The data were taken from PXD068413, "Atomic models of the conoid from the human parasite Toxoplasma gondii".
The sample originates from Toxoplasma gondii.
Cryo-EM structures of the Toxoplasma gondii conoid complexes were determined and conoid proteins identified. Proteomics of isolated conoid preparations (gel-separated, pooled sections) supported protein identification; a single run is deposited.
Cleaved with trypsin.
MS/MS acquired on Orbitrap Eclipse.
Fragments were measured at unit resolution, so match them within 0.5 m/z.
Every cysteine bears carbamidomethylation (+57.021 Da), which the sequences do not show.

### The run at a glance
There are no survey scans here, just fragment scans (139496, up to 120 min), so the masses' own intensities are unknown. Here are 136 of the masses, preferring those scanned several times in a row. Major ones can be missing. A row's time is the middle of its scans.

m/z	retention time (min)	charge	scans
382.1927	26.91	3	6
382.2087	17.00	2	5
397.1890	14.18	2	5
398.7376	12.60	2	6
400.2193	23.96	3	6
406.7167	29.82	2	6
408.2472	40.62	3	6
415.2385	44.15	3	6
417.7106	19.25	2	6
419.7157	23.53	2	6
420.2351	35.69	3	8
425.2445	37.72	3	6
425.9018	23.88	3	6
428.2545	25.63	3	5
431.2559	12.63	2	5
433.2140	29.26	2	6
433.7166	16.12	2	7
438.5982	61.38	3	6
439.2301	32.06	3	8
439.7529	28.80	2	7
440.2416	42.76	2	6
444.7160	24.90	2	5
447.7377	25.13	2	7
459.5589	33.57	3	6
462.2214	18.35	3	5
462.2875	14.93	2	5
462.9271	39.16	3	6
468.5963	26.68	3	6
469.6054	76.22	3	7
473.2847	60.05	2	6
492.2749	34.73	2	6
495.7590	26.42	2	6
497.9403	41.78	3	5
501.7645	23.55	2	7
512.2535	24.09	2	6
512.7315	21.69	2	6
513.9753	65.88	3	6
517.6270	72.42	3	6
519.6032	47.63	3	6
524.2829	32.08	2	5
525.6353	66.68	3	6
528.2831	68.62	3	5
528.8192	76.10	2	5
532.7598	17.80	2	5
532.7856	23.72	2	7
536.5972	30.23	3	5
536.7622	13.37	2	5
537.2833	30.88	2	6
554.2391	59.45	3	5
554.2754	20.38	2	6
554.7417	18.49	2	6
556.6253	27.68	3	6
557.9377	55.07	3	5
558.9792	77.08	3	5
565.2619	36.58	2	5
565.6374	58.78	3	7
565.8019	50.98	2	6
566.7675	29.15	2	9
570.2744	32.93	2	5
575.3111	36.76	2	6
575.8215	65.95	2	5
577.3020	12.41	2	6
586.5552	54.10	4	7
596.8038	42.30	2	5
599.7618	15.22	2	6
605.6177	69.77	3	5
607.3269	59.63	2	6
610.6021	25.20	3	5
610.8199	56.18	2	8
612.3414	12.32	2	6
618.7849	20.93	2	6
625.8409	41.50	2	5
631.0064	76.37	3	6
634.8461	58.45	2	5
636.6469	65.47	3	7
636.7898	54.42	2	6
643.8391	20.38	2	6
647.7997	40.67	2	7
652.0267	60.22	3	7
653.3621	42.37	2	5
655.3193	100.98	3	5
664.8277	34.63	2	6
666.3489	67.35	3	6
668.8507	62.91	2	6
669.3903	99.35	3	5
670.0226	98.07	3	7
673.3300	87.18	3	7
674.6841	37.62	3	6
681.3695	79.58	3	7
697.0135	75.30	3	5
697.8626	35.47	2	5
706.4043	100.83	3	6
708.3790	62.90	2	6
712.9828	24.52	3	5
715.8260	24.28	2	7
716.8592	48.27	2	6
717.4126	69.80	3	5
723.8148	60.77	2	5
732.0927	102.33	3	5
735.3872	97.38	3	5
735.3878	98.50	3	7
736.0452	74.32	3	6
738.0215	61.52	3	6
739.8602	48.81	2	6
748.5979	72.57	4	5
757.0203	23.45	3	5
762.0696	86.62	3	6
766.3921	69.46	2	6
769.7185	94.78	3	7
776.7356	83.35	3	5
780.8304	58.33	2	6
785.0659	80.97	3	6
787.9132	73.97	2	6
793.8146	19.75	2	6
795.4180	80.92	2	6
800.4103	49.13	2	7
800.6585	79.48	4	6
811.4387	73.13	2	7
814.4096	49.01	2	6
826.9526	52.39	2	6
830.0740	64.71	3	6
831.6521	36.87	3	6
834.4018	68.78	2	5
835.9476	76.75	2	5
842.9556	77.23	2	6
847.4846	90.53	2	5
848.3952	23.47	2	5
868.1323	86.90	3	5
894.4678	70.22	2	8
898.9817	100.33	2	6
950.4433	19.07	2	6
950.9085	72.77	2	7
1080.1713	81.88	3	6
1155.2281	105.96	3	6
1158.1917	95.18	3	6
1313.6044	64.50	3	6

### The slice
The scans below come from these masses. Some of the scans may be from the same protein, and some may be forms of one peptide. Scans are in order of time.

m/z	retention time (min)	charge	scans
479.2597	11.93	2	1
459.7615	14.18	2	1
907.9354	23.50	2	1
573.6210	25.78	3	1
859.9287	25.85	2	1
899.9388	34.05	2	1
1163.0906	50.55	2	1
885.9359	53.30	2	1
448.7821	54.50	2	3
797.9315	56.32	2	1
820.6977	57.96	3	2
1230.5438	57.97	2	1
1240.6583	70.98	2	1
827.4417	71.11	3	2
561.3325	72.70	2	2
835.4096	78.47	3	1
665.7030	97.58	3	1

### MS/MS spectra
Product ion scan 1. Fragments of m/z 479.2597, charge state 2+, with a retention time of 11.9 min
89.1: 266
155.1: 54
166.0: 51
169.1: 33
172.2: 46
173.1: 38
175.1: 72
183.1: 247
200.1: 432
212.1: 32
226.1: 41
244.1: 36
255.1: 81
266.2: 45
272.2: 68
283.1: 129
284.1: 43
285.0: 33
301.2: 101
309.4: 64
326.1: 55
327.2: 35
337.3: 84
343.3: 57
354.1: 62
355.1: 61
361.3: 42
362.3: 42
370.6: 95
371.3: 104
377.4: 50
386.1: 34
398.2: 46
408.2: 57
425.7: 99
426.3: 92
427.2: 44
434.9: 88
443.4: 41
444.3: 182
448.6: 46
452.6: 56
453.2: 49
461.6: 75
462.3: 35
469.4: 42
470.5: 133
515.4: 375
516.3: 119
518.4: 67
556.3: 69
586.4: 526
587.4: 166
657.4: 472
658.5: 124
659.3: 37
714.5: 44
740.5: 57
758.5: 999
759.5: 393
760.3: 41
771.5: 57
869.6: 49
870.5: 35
Candidates: {"GAATALGSGPR": "99%"}
Protein: Uncharacterized protein (TGME49_211150, S8F9B7)
Peak assignments: 758.5 (y8), 586.4 (y6), 657.4 (y7), 200.1 (b3), 759.5 (y8 M+1), 183.1 (b3-NH3), 587.4 (y6 M+1), 470.5 (precursor-H2O++), 283.1 (b4-H2O), 658.5 (y7 M+1), 301.2 (b4), 255.1 (y2-NH3), 175.1 (y1), 272.2 (y2), 354.1 (b5-H2O), 740.5 (y8-H2O), 398.2 (y4-H2O), 172.2 (a3)

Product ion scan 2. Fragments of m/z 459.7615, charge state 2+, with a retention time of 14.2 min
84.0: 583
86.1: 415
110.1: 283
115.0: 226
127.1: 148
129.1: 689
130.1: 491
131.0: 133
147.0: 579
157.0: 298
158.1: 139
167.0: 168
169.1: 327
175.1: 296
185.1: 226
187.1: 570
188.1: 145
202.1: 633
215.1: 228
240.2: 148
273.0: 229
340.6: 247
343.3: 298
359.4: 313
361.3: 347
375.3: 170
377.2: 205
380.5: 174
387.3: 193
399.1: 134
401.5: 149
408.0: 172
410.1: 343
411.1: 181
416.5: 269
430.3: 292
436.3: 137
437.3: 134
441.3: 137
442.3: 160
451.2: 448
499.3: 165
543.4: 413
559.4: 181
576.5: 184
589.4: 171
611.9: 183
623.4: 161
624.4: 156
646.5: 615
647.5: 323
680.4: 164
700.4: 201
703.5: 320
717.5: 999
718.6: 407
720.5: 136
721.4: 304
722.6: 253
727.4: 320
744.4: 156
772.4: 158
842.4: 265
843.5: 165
Candidates: {"SNAFRPVK": "99%"}
Protein: Transport protein Sec24, putative (TGME49_277000, A0A125YZT1)
Peak assignments: 717.5 (y6), 129.1 (y1-H2O), 202.1 (b2), 646.5 (y5), 147.0 (y1), 451.2 (precursor-H2O++), 718.6 (y6 M+1), 647.5 (y5 M+1), 359.4 (y6++), 343.3 (y3), 416.5 (y7++), 273.0 (b3), 185.1 (b2-NH3), 700.4 (y6-NH3), 576.5 (b5), 559.4 (b5-NH3), 499.3 (y4), 772.4 (b7)

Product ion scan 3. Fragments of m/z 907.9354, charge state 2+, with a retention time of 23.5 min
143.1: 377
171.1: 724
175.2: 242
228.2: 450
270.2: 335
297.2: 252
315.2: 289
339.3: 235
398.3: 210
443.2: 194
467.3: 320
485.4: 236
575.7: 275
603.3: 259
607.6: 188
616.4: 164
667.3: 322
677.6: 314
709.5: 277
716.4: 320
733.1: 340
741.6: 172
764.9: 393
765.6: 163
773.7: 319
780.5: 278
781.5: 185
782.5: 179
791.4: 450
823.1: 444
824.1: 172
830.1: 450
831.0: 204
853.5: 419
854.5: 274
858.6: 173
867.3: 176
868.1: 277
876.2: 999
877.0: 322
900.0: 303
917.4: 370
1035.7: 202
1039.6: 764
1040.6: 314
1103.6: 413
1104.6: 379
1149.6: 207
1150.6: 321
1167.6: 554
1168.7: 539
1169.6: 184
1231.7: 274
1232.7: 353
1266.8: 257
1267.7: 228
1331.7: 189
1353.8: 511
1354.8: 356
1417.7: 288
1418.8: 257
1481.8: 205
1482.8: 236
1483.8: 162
Candidates: {"AVVQSVQGEHLCNAM[+15.9949]R": "99%"}
Protein: Transport protein Sec24, putative (TGME49_277000, A0A125YZT1)
Peak assignments: 171.1 (b2), 823.1 (y14++), 1103.6 (y9), 143.1 (a2), 917.4 (y7), 270.2 (b3), 667.3 (y5), 467.3 (b5-H2O), 773.7 (y13++), 1417.7 (y12), 780.5 (y6), 709.5 (y12++), 1231.7 (y10), 1418.8 (y12 M+1), 175.2 (y1), 485.4 (b5), 398.3 (b4), 1035.7 (b10), 616.4 (y10++)

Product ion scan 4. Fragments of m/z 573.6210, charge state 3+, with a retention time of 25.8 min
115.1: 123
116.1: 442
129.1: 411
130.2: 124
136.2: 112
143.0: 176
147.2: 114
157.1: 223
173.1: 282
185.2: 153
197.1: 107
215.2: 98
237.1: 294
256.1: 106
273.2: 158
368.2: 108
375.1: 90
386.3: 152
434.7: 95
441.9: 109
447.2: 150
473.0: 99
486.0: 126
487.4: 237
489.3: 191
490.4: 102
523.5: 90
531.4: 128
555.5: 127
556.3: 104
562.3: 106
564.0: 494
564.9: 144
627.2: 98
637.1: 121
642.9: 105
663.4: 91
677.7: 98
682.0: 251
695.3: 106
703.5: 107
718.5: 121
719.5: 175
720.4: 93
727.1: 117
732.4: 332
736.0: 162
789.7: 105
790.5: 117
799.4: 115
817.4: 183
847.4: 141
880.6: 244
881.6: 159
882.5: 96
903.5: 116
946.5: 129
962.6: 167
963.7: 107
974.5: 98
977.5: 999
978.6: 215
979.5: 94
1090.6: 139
Candidates: {"AALTSGKLPGCTDSGAGR": "99%"}
Protein: Transport protein Sec24, putative (TGME49_277000, A0A125YZT1)
Peak assignments: 977.5 (y10), 129.1 (b3++), 732.4 (y15++), 682.0 (y14++), 880.6 (y9), 157.1 (y1-H2O), 978.6 (y10 M+1), 489.3 (y10++), 143.0 (b2), 881.6 (y9 M+1), 447.2 (y5), 1090.6 (y11), 115.1 (a2), 637.1 (b13++), 256.1 (b3), 562.3 (y6), 663.4 (y7)

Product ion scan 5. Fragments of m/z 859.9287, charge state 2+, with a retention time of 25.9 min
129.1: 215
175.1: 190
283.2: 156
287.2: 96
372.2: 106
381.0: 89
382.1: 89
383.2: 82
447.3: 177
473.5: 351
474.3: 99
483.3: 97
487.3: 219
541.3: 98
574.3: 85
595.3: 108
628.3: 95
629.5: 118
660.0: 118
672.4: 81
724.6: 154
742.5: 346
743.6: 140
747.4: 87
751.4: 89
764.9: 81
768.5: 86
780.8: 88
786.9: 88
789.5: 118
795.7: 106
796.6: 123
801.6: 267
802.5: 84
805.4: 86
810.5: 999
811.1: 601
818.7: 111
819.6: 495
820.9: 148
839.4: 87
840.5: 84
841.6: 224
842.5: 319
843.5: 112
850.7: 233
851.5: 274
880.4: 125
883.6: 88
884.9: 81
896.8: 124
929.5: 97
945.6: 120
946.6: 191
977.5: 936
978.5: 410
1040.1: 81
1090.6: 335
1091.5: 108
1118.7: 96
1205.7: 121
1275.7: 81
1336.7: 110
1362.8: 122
The same neutral mass as scan 4, in a different charge state and at about the same time. The peaks in common include scan 4's y5, y9, y10 and y11.
Candidates: {"AALTSGKLPGCTDSGAGR": "90%"}
Protein: Transport protein Sec24, putative (TGME49_277000, A0A125YZT1)
Peak assignments: 977.5 (y10), 978.5 (y10 M+1), 742.5 (b8), 1090.6 (y11), 175.1 (y1), 447.3 (y5), 743.6 (b8 M+1), 880.4 (y9), 1362.8 (y14), 629.5 (b7), 1091.5 (y11 M+1), 483.3 (b6-H2O), 839.4 (b9), 805.4 (y8-H2O), 1275.7 (y13)

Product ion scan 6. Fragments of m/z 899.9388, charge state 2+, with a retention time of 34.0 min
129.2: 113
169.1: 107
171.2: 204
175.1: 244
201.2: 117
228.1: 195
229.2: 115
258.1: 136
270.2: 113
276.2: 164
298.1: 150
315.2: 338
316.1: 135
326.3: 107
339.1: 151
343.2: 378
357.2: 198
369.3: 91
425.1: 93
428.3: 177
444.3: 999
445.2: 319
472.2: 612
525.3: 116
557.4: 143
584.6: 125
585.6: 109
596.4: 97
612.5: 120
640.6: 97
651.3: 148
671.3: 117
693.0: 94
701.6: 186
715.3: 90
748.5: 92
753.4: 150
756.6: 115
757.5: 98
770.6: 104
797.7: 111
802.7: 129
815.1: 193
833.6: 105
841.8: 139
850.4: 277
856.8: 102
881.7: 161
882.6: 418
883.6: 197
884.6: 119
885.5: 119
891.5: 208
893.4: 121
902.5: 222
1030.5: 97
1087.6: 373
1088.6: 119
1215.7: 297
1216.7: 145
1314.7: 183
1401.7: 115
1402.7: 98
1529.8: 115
Compared with scan 3, the neutral mass is about 15.99 Da lighter. Shared peaks include scan 3's b2, b3 and y1. Moved by the same mass, divided by the ion's charge: scan 3's y5 to 651.3, y9 to 1087.6, y10 to 1215.7, y12 to 1401.7, y12++ to 701.6.
Candidates: {"AVVQSVQGEHLCNAMR": "98%"}
Protein: Transport protein Sec24, putative (TGME49_277000, A0A125YZT1)
Peak assignments: 1087.6 (y9), 1215.7 (y10), 175.1 (y1), 171.2 (b2), 815.1 (y14++), 701.6 (y12++), 1314.7 (y11), 651.3 (y5), 1216.7 (y10 M+1), 584.6 (b6), 1088.6 (y9 M+1), 1401.7 (y12), 1529.8 (y13), 270.2 (b3), 1402.7 (y12 M+1), 1030.5 (y8)

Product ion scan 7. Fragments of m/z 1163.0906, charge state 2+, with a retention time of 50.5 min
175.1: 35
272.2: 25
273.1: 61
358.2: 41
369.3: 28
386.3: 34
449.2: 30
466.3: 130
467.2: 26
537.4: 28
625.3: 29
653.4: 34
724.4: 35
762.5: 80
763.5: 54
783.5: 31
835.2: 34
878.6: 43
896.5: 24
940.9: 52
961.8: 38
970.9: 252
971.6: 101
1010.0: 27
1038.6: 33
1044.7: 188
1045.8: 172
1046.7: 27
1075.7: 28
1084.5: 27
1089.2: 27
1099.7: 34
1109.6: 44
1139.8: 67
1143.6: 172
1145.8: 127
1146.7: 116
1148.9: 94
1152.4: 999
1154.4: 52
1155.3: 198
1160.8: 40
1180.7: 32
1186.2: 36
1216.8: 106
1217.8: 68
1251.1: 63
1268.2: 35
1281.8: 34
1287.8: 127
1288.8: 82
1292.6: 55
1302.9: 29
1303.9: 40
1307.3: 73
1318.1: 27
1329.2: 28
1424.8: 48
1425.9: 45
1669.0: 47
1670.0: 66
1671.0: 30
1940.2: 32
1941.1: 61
Candidates: {"SAGGIPSSPFHAATPANPGAAPPPR": "99%"}
Protein: Transport protein Sec24, putative (TGME49_277000, A0A125YZT1)
Peak assignments: 970.9 (y20++), 1044.7 (y11), 466.3 (y4), 1287.8 (y14), 1145.8 (y12), 1146.7 (y12 M+1), 1216.8 (y13), 1288.8 (y14 M+1), 762.5 (y8), 1217.8 (y13 M+1), 273.1 (b4), 1154.4 (precursor-H2O++), 1424.8 (y15), 1669.0 (y17), 1425.9 (y15 M+1), 1109.6 (b12), 878.6 (y18++), 175.1 (y1), 835.2 (y17++), 1281.8 (b14), 386.3 (b5), 1038.6 (b11), 1180.7 (b13), 537.4 (y5), 369.3 (y3), 467.2 (y4 M+1), 272.2 (y2)

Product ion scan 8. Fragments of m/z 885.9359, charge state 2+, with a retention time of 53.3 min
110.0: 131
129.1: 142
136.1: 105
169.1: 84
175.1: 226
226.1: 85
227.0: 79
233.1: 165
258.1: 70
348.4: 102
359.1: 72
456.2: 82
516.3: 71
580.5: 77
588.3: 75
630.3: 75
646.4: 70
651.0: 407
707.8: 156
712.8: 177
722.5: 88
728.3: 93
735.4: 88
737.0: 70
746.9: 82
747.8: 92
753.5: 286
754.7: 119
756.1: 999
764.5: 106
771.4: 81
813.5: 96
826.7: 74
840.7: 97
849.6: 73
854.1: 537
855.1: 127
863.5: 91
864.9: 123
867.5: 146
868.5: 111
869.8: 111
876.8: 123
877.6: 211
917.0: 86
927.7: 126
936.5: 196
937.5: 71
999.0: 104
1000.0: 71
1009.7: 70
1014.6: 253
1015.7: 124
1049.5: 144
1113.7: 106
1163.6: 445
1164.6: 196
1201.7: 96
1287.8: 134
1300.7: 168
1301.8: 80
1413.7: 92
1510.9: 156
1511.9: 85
Candidates: {"M[+15.9949]LPLHNLSNFGGPSDR": "99%"}
Protein: Transport protein Sec24, putative (TGME49_277000, A0A125YZT1)
Peak assignments: 756.1 (y14++), 1163.6 (y11), 651.0 (y12++), 175.1 (y1), 936.5 (y9), 1164.6 (y11 M+1), 1300.7 (y12), 233.1 (a2), 1510.9 (y14), 1049.5 (y10), 110.0 (immonium H), 876.8 (precursor-H2O++), 1413.7 (y13), 735.4 (y7), 722.5 (b6), 1511.9 (y14 M+1), 746.9 (y14-H2O++), 456.2 (y4-H2O), 1301.8 (y12 M+1), 580.5 (a5), 588.3 (y6), 849.6 (y8), 359.1 (y3-H2O), 516.3 (y10-H2O++), 937.5 (y9 M+1)

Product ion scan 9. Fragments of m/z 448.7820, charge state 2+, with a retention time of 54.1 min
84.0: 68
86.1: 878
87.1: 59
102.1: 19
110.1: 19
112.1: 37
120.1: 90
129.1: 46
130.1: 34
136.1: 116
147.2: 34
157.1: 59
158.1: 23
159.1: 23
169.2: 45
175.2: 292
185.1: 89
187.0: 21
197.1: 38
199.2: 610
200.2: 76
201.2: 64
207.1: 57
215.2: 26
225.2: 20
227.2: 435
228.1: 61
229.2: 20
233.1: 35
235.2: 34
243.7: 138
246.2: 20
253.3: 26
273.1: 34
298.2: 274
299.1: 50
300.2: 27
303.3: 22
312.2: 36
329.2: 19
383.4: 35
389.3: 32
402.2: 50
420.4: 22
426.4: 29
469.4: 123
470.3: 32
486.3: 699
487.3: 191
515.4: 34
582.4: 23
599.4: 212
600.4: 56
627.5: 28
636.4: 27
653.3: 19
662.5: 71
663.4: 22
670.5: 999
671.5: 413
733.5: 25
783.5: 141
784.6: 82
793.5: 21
Candidates: {"LLALPVDR": "90%"}
Protein: Transport protein Sec24, putative (TGME49_277000, A0A125YZT1)
Peak assignments: 670.5 (y6), 486.3 (y4), 199.2 (a2), 227.2 (b2), 671.5 (y6 M+1), 175.2 (y1), 298.2 (b3), 599.4 (y5), 487.3 (y4 M+1), 783.5 (y7), 243.7 (y4++), 469.4 (y4-NH3), 784.6 (y7 M+1), 157.1 (y1-H2O), 600.4 (y5 M+1), 389.3 (y3), 470.3 (y4-NH3 M+1), 582.4 (y5-NH3)

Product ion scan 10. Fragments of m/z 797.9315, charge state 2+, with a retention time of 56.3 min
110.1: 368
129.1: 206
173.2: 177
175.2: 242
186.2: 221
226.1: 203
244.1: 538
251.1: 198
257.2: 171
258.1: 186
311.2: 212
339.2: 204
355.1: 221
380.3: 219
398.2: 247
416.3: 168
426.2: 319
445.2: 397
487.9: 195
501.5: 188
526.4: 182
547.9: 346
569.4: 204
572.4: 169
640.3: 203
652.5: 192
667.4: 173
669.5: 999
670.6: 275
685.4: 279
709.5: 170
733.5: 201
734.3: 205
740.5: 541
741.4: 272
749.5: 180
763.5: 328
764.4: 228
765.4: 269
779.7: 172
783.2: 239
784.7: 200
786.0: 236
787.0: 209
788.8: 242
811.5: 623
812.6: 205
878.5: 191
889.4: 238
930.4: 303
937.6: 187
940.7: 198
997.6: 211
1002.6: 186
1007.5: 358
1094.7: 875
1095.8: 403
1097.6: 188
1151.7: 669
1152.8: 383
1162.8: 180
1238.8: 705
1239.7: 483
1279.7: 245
Candidates: {"VGSISGPGEAAPGLLNR": "99%"}
Protein: Transporter, major facilitator family protein (TGME49_253700, S8GIV8)
Peak assignments: 669.5 (y6), 1094.7 (y11), 1238.8 (y13), 1151.7 (y12), 811.5 (y8), 740.5 (y7), 244.1 (b3), 1239.7 (y13 M+1), 1095.8 (y11 M+1), 1152.8 (y12 M+1), 547.9 (y11++), 426.2 (b5-H2O), 670.6 (y6 M+1), 741.4 (y7 M+1), 175.2 (y1), 997.6 (y10), 129.1 (a2), 812.6 (y8 M+1), 339.2 (b4-H2O), 226.1 (b3-H2O), 940.7 (y9), 652.5 (y6-NH3), 572.4 (y5), 416.3 (a5)

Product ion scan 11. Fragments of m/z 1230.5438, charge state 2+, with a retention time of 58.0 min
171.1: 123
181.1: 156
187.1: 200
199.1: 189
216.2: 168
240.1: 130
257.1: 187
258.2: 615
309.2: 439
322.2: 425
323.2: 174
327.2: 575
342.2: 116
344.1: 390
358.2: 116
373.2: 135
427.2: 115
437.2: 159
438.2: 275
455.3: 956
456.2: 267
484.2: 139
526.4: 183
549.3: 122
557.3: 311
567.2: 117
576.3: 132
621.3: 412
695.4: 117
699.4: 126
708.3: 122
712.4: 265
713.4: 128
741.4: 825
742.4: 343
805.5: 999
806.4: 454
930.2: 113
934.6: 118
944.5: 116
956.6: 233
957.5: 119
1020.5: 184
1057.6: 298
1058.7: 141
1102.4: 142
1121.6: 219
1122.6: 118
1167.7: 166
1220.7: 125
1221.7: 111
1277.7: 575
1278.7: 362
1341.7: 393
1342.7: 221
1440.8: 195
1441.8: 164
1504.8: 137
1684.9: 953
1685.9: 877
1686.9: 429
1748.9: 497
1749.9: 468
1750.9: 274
Candidates: {"DAAPTQQPFYGYTSQPSPSDM[+15.9949]R": "99%"}
Protein: Transport protein Sec24, putative (TGME49_277000, A0A125YZT1)
Peak assignments: 805.5 (y7), 258.2 (b3), 327.2 (a4), 1748.9 (y15), 1749.9 (y15 M+1), 806.4 (y7 M+1), 322.2 (y2), 621.3 (y5), 1341.7 (y12), 438.2 (b5-H2O), 456.2 (b5), 712.4 (b7), 956.6 (b9), 1342.7 (y12 M+1), 1121.6 (y10), 187.1 (b2), 1440.8 (b13), 1020.5 (y9), 1441.8 (b13 M+1), 437.2 (y3), 1102.4 (b10-NH3 or y19++), 1504.8 (y13), 240.1 (b3-H2O), 713.4 (b7 M+1), 708.3 (y6), 957.5 (b9 M+1), 1122.6 (y10 M+1), 567.2 (b6-NH3), 695.4 (b7-NH3), 930.2 (y16-H2O++)

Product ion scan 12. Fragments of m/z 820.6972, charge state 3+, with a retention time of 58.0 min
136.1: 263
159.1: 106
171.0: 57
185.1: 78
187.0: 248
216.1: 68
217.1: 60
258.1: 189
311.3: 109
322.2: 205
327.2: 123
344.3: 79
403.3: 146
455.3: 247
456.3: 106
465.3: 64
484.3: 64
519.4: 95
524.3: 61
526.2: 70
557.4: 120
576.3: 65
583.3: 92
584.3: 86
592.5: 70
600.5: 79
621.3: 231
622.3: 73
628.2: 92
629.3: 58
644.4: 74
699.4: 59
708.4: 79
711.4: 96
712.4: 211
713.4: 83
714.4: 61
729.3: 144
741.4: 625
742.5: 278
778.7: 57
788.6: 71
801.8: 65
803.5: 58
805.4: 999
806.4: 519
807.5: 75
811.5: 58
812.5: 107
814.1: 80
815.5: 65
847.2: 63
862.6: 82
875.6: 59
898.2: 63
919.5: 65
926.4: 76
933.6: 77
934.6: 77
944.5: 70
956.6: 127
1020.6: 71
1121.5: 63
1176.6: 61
The same neutral mass as scan 11, in a different charge state and at about the same time. The peaks in common include scan 11's b7, b9, y2, y5, y6, y7, y9 and y10.
Candidates: {"DAAPTQQPFYGYTSQPSPSDM[+15.9949]R": "99%"}
Protein: Transport protein Sec24, putative (TGME49_277000, A0A125YZT1)
Peak assignments: 805.4 (y7), 806.4 (y7 M+1), 136.1 (immonium Y), 187.0 (b2), 621.3 (y5), 712.4 (b7), 322.2 (y2), 258.1 (b3), 403.3 (y7++), 956.6 (b9), 327.2 (a4), 311.3 (y5++), 159.1 (a2), 713.4 (b7 M+1), 708.4 (y6), 933.6 (y8), 622.3 (y5 M+1), 1020.6 (y9), 1121.5 (y10), 524.3 (y4), 1176.6 (b11)

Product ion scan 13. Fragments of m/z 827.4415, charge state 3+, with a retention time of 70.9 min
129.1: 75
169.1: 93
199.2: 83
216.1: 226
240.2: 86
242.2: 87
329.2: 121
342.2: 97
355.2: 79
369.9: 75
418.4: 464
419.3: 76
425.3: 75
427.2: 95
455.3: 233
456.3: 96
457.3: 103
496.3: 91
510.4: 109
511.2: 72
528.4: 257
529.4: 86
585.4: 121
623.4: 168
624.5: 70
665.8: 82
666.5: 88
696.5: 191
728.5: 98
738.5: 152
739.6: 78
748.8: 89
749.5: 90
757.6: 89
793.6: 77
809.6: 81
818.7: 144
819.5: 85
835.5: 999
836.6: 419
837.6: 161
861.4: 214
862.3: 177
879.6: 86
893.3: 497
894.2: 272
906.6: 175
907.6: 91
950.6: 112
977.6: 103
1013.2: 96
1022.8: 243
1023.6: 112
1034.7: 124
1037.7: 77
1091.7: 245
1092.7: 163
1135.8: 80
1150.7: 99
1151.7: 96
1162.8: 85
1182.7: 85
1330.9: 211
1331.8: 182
Candidates: {"SQLQAPAPPM[+15.9949]IPAAGGAAPPLQQPR": "98%"}
Protein: Transport protein Sec24, putative (TGME49_277000, A0A125YZT1)
Peak assignments: 835.5 (y7), 893.3 (y18++), 418.4 (y7++), 836.6 (y7 M+1), 528.4 (y4 or b5), 1091.7 (y11), 216.1 (b2), 1330.9 (y14), 696.5 (b7), 1331.8 (y14 M+1), 906.6 (y8), 623.4 (y5-H2O), 1092.7 (y11 M+1), 738.5 (y6), 1034.7 (y10), 329.2 (b3), 510.4 (b5-H2O or y4-H2O), 977.6 (y9), 457.3 (b4), 1150.7 (b11), 907.6 (y8 M+1), 1162.8 (y12), 199.2 (b2-NH3), 665.8 (y14++), 739.6 (y6 M+1), 1037.7 (b10), 793.6 (b8), 369.9 (y6++)

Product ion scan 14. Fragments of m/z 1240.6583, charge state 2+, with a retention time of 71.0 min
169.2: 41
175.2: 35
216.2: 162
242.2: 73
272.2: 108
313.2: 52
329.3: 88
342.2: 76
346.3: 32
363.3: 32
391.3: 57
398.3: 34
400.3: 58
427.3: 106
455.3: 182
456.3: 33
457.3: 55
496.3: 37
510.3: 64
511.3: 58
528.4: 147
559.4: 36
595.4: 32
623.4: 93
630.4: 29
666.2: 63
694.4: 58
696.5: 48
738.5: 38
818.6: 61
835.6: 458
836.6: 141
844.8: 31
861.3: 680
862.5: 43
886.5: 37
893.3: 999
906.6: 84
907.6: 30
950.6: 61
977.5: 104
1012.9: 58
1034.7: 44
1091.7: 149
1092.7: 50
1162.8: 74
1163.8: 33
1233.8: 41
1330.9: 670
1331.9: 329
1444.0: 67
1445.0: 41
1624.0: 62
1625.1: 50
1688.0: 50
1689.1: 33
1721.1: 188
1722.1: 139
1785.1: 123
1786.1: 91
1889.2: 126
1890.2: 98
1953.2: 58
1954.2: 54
Same neutral mass as scan 13, at another charge and at about the same time. Recurring here: scan 13's y7, y8, y10, y11, y12, y14, y14++ and y18++.
Candidates: {"SQLQAPAPPM[+15.9949]IPAAGGAAPPLQQPR": "95%"}
Protein: Transport protein Sec24, putative (TGME49_277000, A0A125YZT1)
Peak assignments: 893.3 (y18++), 1330.9 (y14), 835.6 (y7), 1331.9 (y14 M+1), 216.2 (b2), 1091.7 (y11), 528.4 (b5 or y4), 836.6 (y7 M+1), 1785.1 (y18), 272.2 (y2), 977.5 (y20++ or y9), 623.4 (y5-H2O), 1786.1 (y18 M+1), 329.3 (b3), 906.6 (y8), 1162.8 (y12), 1444.0 (y15), 666.2 (y14++), 818.6 (y7-NH3), 400.3 (y3), 457.3 (b4), 1092.7 (y11 M+1), 1688.0 (y17), 696.5 (b7), 1034.7 (y10), 862.5 (a9), 1445.0 (y15 M+1), 1233.8 (y13), 738.5 (y6), 175.2 (y1), 1163.8 (y12 M+1), 1689.1 (y17 M+1), 844.8 (y17++), 907.6 (y8 M+1)

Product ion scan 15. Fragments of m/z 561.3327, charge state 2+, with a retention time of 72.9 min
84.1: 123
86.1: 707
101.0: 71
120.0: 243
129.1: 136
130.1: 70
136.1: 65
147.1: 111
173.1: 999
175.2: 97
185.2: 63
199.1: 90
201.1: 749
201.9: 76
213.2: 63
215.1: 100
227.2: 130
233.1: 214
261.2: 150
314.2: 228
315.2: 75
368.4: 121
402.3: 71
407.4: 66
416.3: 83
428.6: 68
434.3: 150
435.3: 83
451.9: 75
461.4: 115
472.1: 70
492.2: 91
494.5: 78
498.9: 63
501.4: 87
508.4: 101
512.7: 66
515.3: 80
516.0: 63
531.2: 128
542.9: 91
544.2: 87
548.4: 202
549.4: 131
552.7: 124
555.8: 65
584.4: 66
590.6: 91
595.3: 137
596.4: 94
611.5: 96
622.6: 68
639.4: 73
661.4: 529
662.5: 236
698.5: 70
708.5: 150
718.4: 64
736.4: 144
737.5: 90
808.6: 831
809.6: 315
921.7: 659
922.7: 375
Candidates: {"SLLFLNSSIK": "99%"}
Protein: Small ribosomal subunit protein uS2c (Q9MTD5)
Peak assignments: 173.1 (a2), 808.6 (y7), 201.1 (b2), 86.1 (immonium L/I), 921.7 (y8), 661.4 (y6), 922.7 (y8 M+1), 809.6 (y7 M+1), 120.0 (immonium F), 662.5 (y6 M+1), 314.2 (b3), 548.4 (y5), 434.3 (y4), 129.1 (y1-H2O), 531.2 (y5-NH3), 552.7 (precursor-H2O++), 461.4 (b4), 147.1 (y1), 416.3 (y4-H2O)

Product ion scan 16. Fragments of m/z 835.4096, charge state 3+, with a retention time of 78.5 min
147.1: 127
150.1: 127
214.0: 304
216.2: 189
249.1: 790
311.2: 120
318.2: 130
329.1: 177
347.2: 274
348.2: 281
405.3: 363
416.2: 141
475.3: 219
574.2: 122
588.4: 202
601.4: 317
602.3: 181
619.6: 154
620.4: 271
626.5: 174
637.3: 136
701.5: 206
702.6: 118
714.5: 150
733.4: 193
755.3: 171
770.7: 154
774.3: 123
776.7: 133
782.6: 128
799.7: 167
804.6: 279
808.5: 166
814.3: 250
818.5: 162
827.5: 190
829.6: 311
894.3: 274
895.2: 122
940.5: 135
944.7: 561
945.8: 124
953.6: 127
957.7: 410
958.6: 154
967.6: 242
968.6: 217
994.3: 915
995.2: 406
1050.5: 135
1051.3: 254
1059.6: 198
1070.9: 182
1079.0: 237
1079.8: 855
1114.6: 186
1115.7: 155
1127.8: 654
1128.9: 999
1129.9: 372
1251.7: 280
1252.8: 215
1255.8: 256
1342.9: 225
Candidates: {"TM[+15.9949]VGIVTYDSAVHFYALGSASGGGK": "99%"}
Protein: Transport protein Sec24, putative (TGME49_277000, A0A125YZT1)
Peak assignments: 1128.9 (y23++), 994.3 (y20++), 249.1 (b2), 944.7 (y19++), 405.3 (y5 or b4), 829.6 (precursor-H2O+++), 348.2 (b3), 1251.7 (y13), 804.6 (y10), 894.3 (y18++), 620.4 (y8), 967.6 (y11), 1252.8 (y13 M+1), 733.4 (y9), 1114.6 (y12), 626.5 (y13++), 755.3 (y16++), 1115.7 (y12 M+1), 1050.5 (y21++ or b20++), 318.2 (y4), 147.1 (y1)

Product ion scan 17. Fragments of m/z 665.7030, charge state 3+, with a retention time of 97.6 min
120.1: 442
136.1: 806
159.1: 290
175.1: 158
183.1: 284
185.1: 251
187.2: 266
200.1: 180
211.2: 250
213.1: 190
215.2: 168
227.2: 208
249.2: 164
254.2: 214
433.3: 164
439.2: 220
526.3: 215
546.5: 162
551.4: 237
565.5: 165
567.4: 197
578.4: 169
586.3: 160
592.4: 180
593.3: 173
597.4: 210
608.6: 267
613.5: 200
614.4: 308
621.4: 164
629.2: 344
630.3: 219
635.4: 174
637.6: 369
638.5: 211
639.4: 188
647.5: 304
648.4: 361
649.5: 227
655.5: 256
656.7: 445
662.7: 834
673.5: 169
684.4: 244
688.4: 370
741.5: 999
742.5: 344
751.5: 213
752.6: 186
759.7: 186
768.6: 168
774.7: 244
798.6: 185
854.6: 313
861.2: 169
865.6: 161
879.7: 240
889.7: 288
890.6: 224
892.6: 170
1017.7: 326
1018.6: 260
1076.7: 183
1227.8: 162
Candidates: {"LNSLINIPIYIGSATSYR": "99%"}
Protein: Small ribosomal subunit protein uS2c (Q9MTD5)
Peak assignments: 741.5 (y7), 136.1 (immonium Y), 656.7 (b12++), 637.6 (b6-H2O), 742.5 (y7 M+1), 1017.7 (y9), 854.6 (y8), 614.4 (y11++), 647.5 (b12-H2O++), 1018.6 (y9 M+1), 655.5 (b6), 211.2 (b2-NH3), 684.4 (y6), 526.3 (y4), 597.4 (y5), 768.6 (b7), 1227.8 (y11), 865.6 (b8), 175.1 (y1)

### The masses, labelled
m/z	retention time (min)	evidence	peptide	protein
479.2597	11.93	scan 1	GAATALGSGPR	Uncharacterized protein (S8F9B7)
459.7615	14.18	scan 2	SNAFRPVK	Transport protein Sec24, putative (A0A125YZT1)
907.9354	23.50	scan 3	AVVQSVQGEHLCNAM[+15.9949]R	Transport protein Sec24, putative (A0A125YZT1)
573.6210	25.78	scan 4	AALTSGKLPGCTDSGAGR	Transport protein Sec24, putative (A0A125YZT1)
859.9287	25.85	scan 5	AALTSGKLPGCTDSGAGR	Transport protein Sec24, putative (A0A125YZT1)
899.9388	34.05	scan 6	AVVQSVQGEHLCNAMR	Transport protein Sec24, putative (A0A125YZT1)
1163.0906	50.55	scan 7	SAGGIPSSPFHAATPANPGAAPPPR	Transport protein Sec24, putative (A0A125YZT1)
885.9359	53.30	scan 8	M[+15.9949]LPLHNLSNFGGPSDR	Transport protein Sec24, putative (A0A125YZT1)
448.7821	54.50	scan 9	LLALPVDR	Transport protein Sec24, putative (A0A125YZT1)
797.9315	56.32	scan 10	VGSISGPGEAAPGLLNR	Transporter, major facilitator family protein (S8GIV8)
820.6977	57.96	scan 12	DAAPTQQPFYGYTSQPSPSDM[+15.9949]R	Transport protein Sec24, putative (A0A125YZT1)
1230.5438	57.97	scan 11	DAAPTQQPFYGYTSQPSPSDM[+15.9949]R	Transport protein Sec24, putative (A0A125YZT1)
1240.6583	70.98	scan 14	SQLQAPAPPM[+15.9949]IPAAGGAAPPLQQPR	Transport protein Sec24, putative (A0A125YZT1)
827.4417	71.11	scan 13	SQLQAPAPPM[+15.9949]IPAAGGAAPPLQQPR	Transport protein Sec24, putative (A0A125YZT1)
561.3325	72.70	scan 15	SLLFLNSSIK	Small ribosomal subunit protein uS2c (Q9MTD5)
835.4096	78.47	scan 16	TM[+15.9949]VGIVTYDSAVHFYALGSASGGGK	Transport protein Sec24, putative (A0A125YZT1)
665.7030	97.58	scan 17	LNSLINIPIYIGSATSYR	Small ribosomal subunit protein uS2c (Q9MTD5)

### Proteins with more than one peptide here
- Scans 2, 3, 4, 5, 6, 7, 8, 9, 11, 12, 13, 14 and 16: 9 peptides of Transport protein Sec24, putative (TGME49_277000, A0A125YZT1). These scans cover residues 24-45, 95-119, 333-350, 355-379, 803-810, 824-831, 840-855, 937-952 and 993-1017 of its 1019 residues.
- Scans 15 and 17: 2 peptides of Small ribosomal subunit protein uS2c (Q9MTD5). These scans cover residues 6-23 and 66-75 of its 233 residues.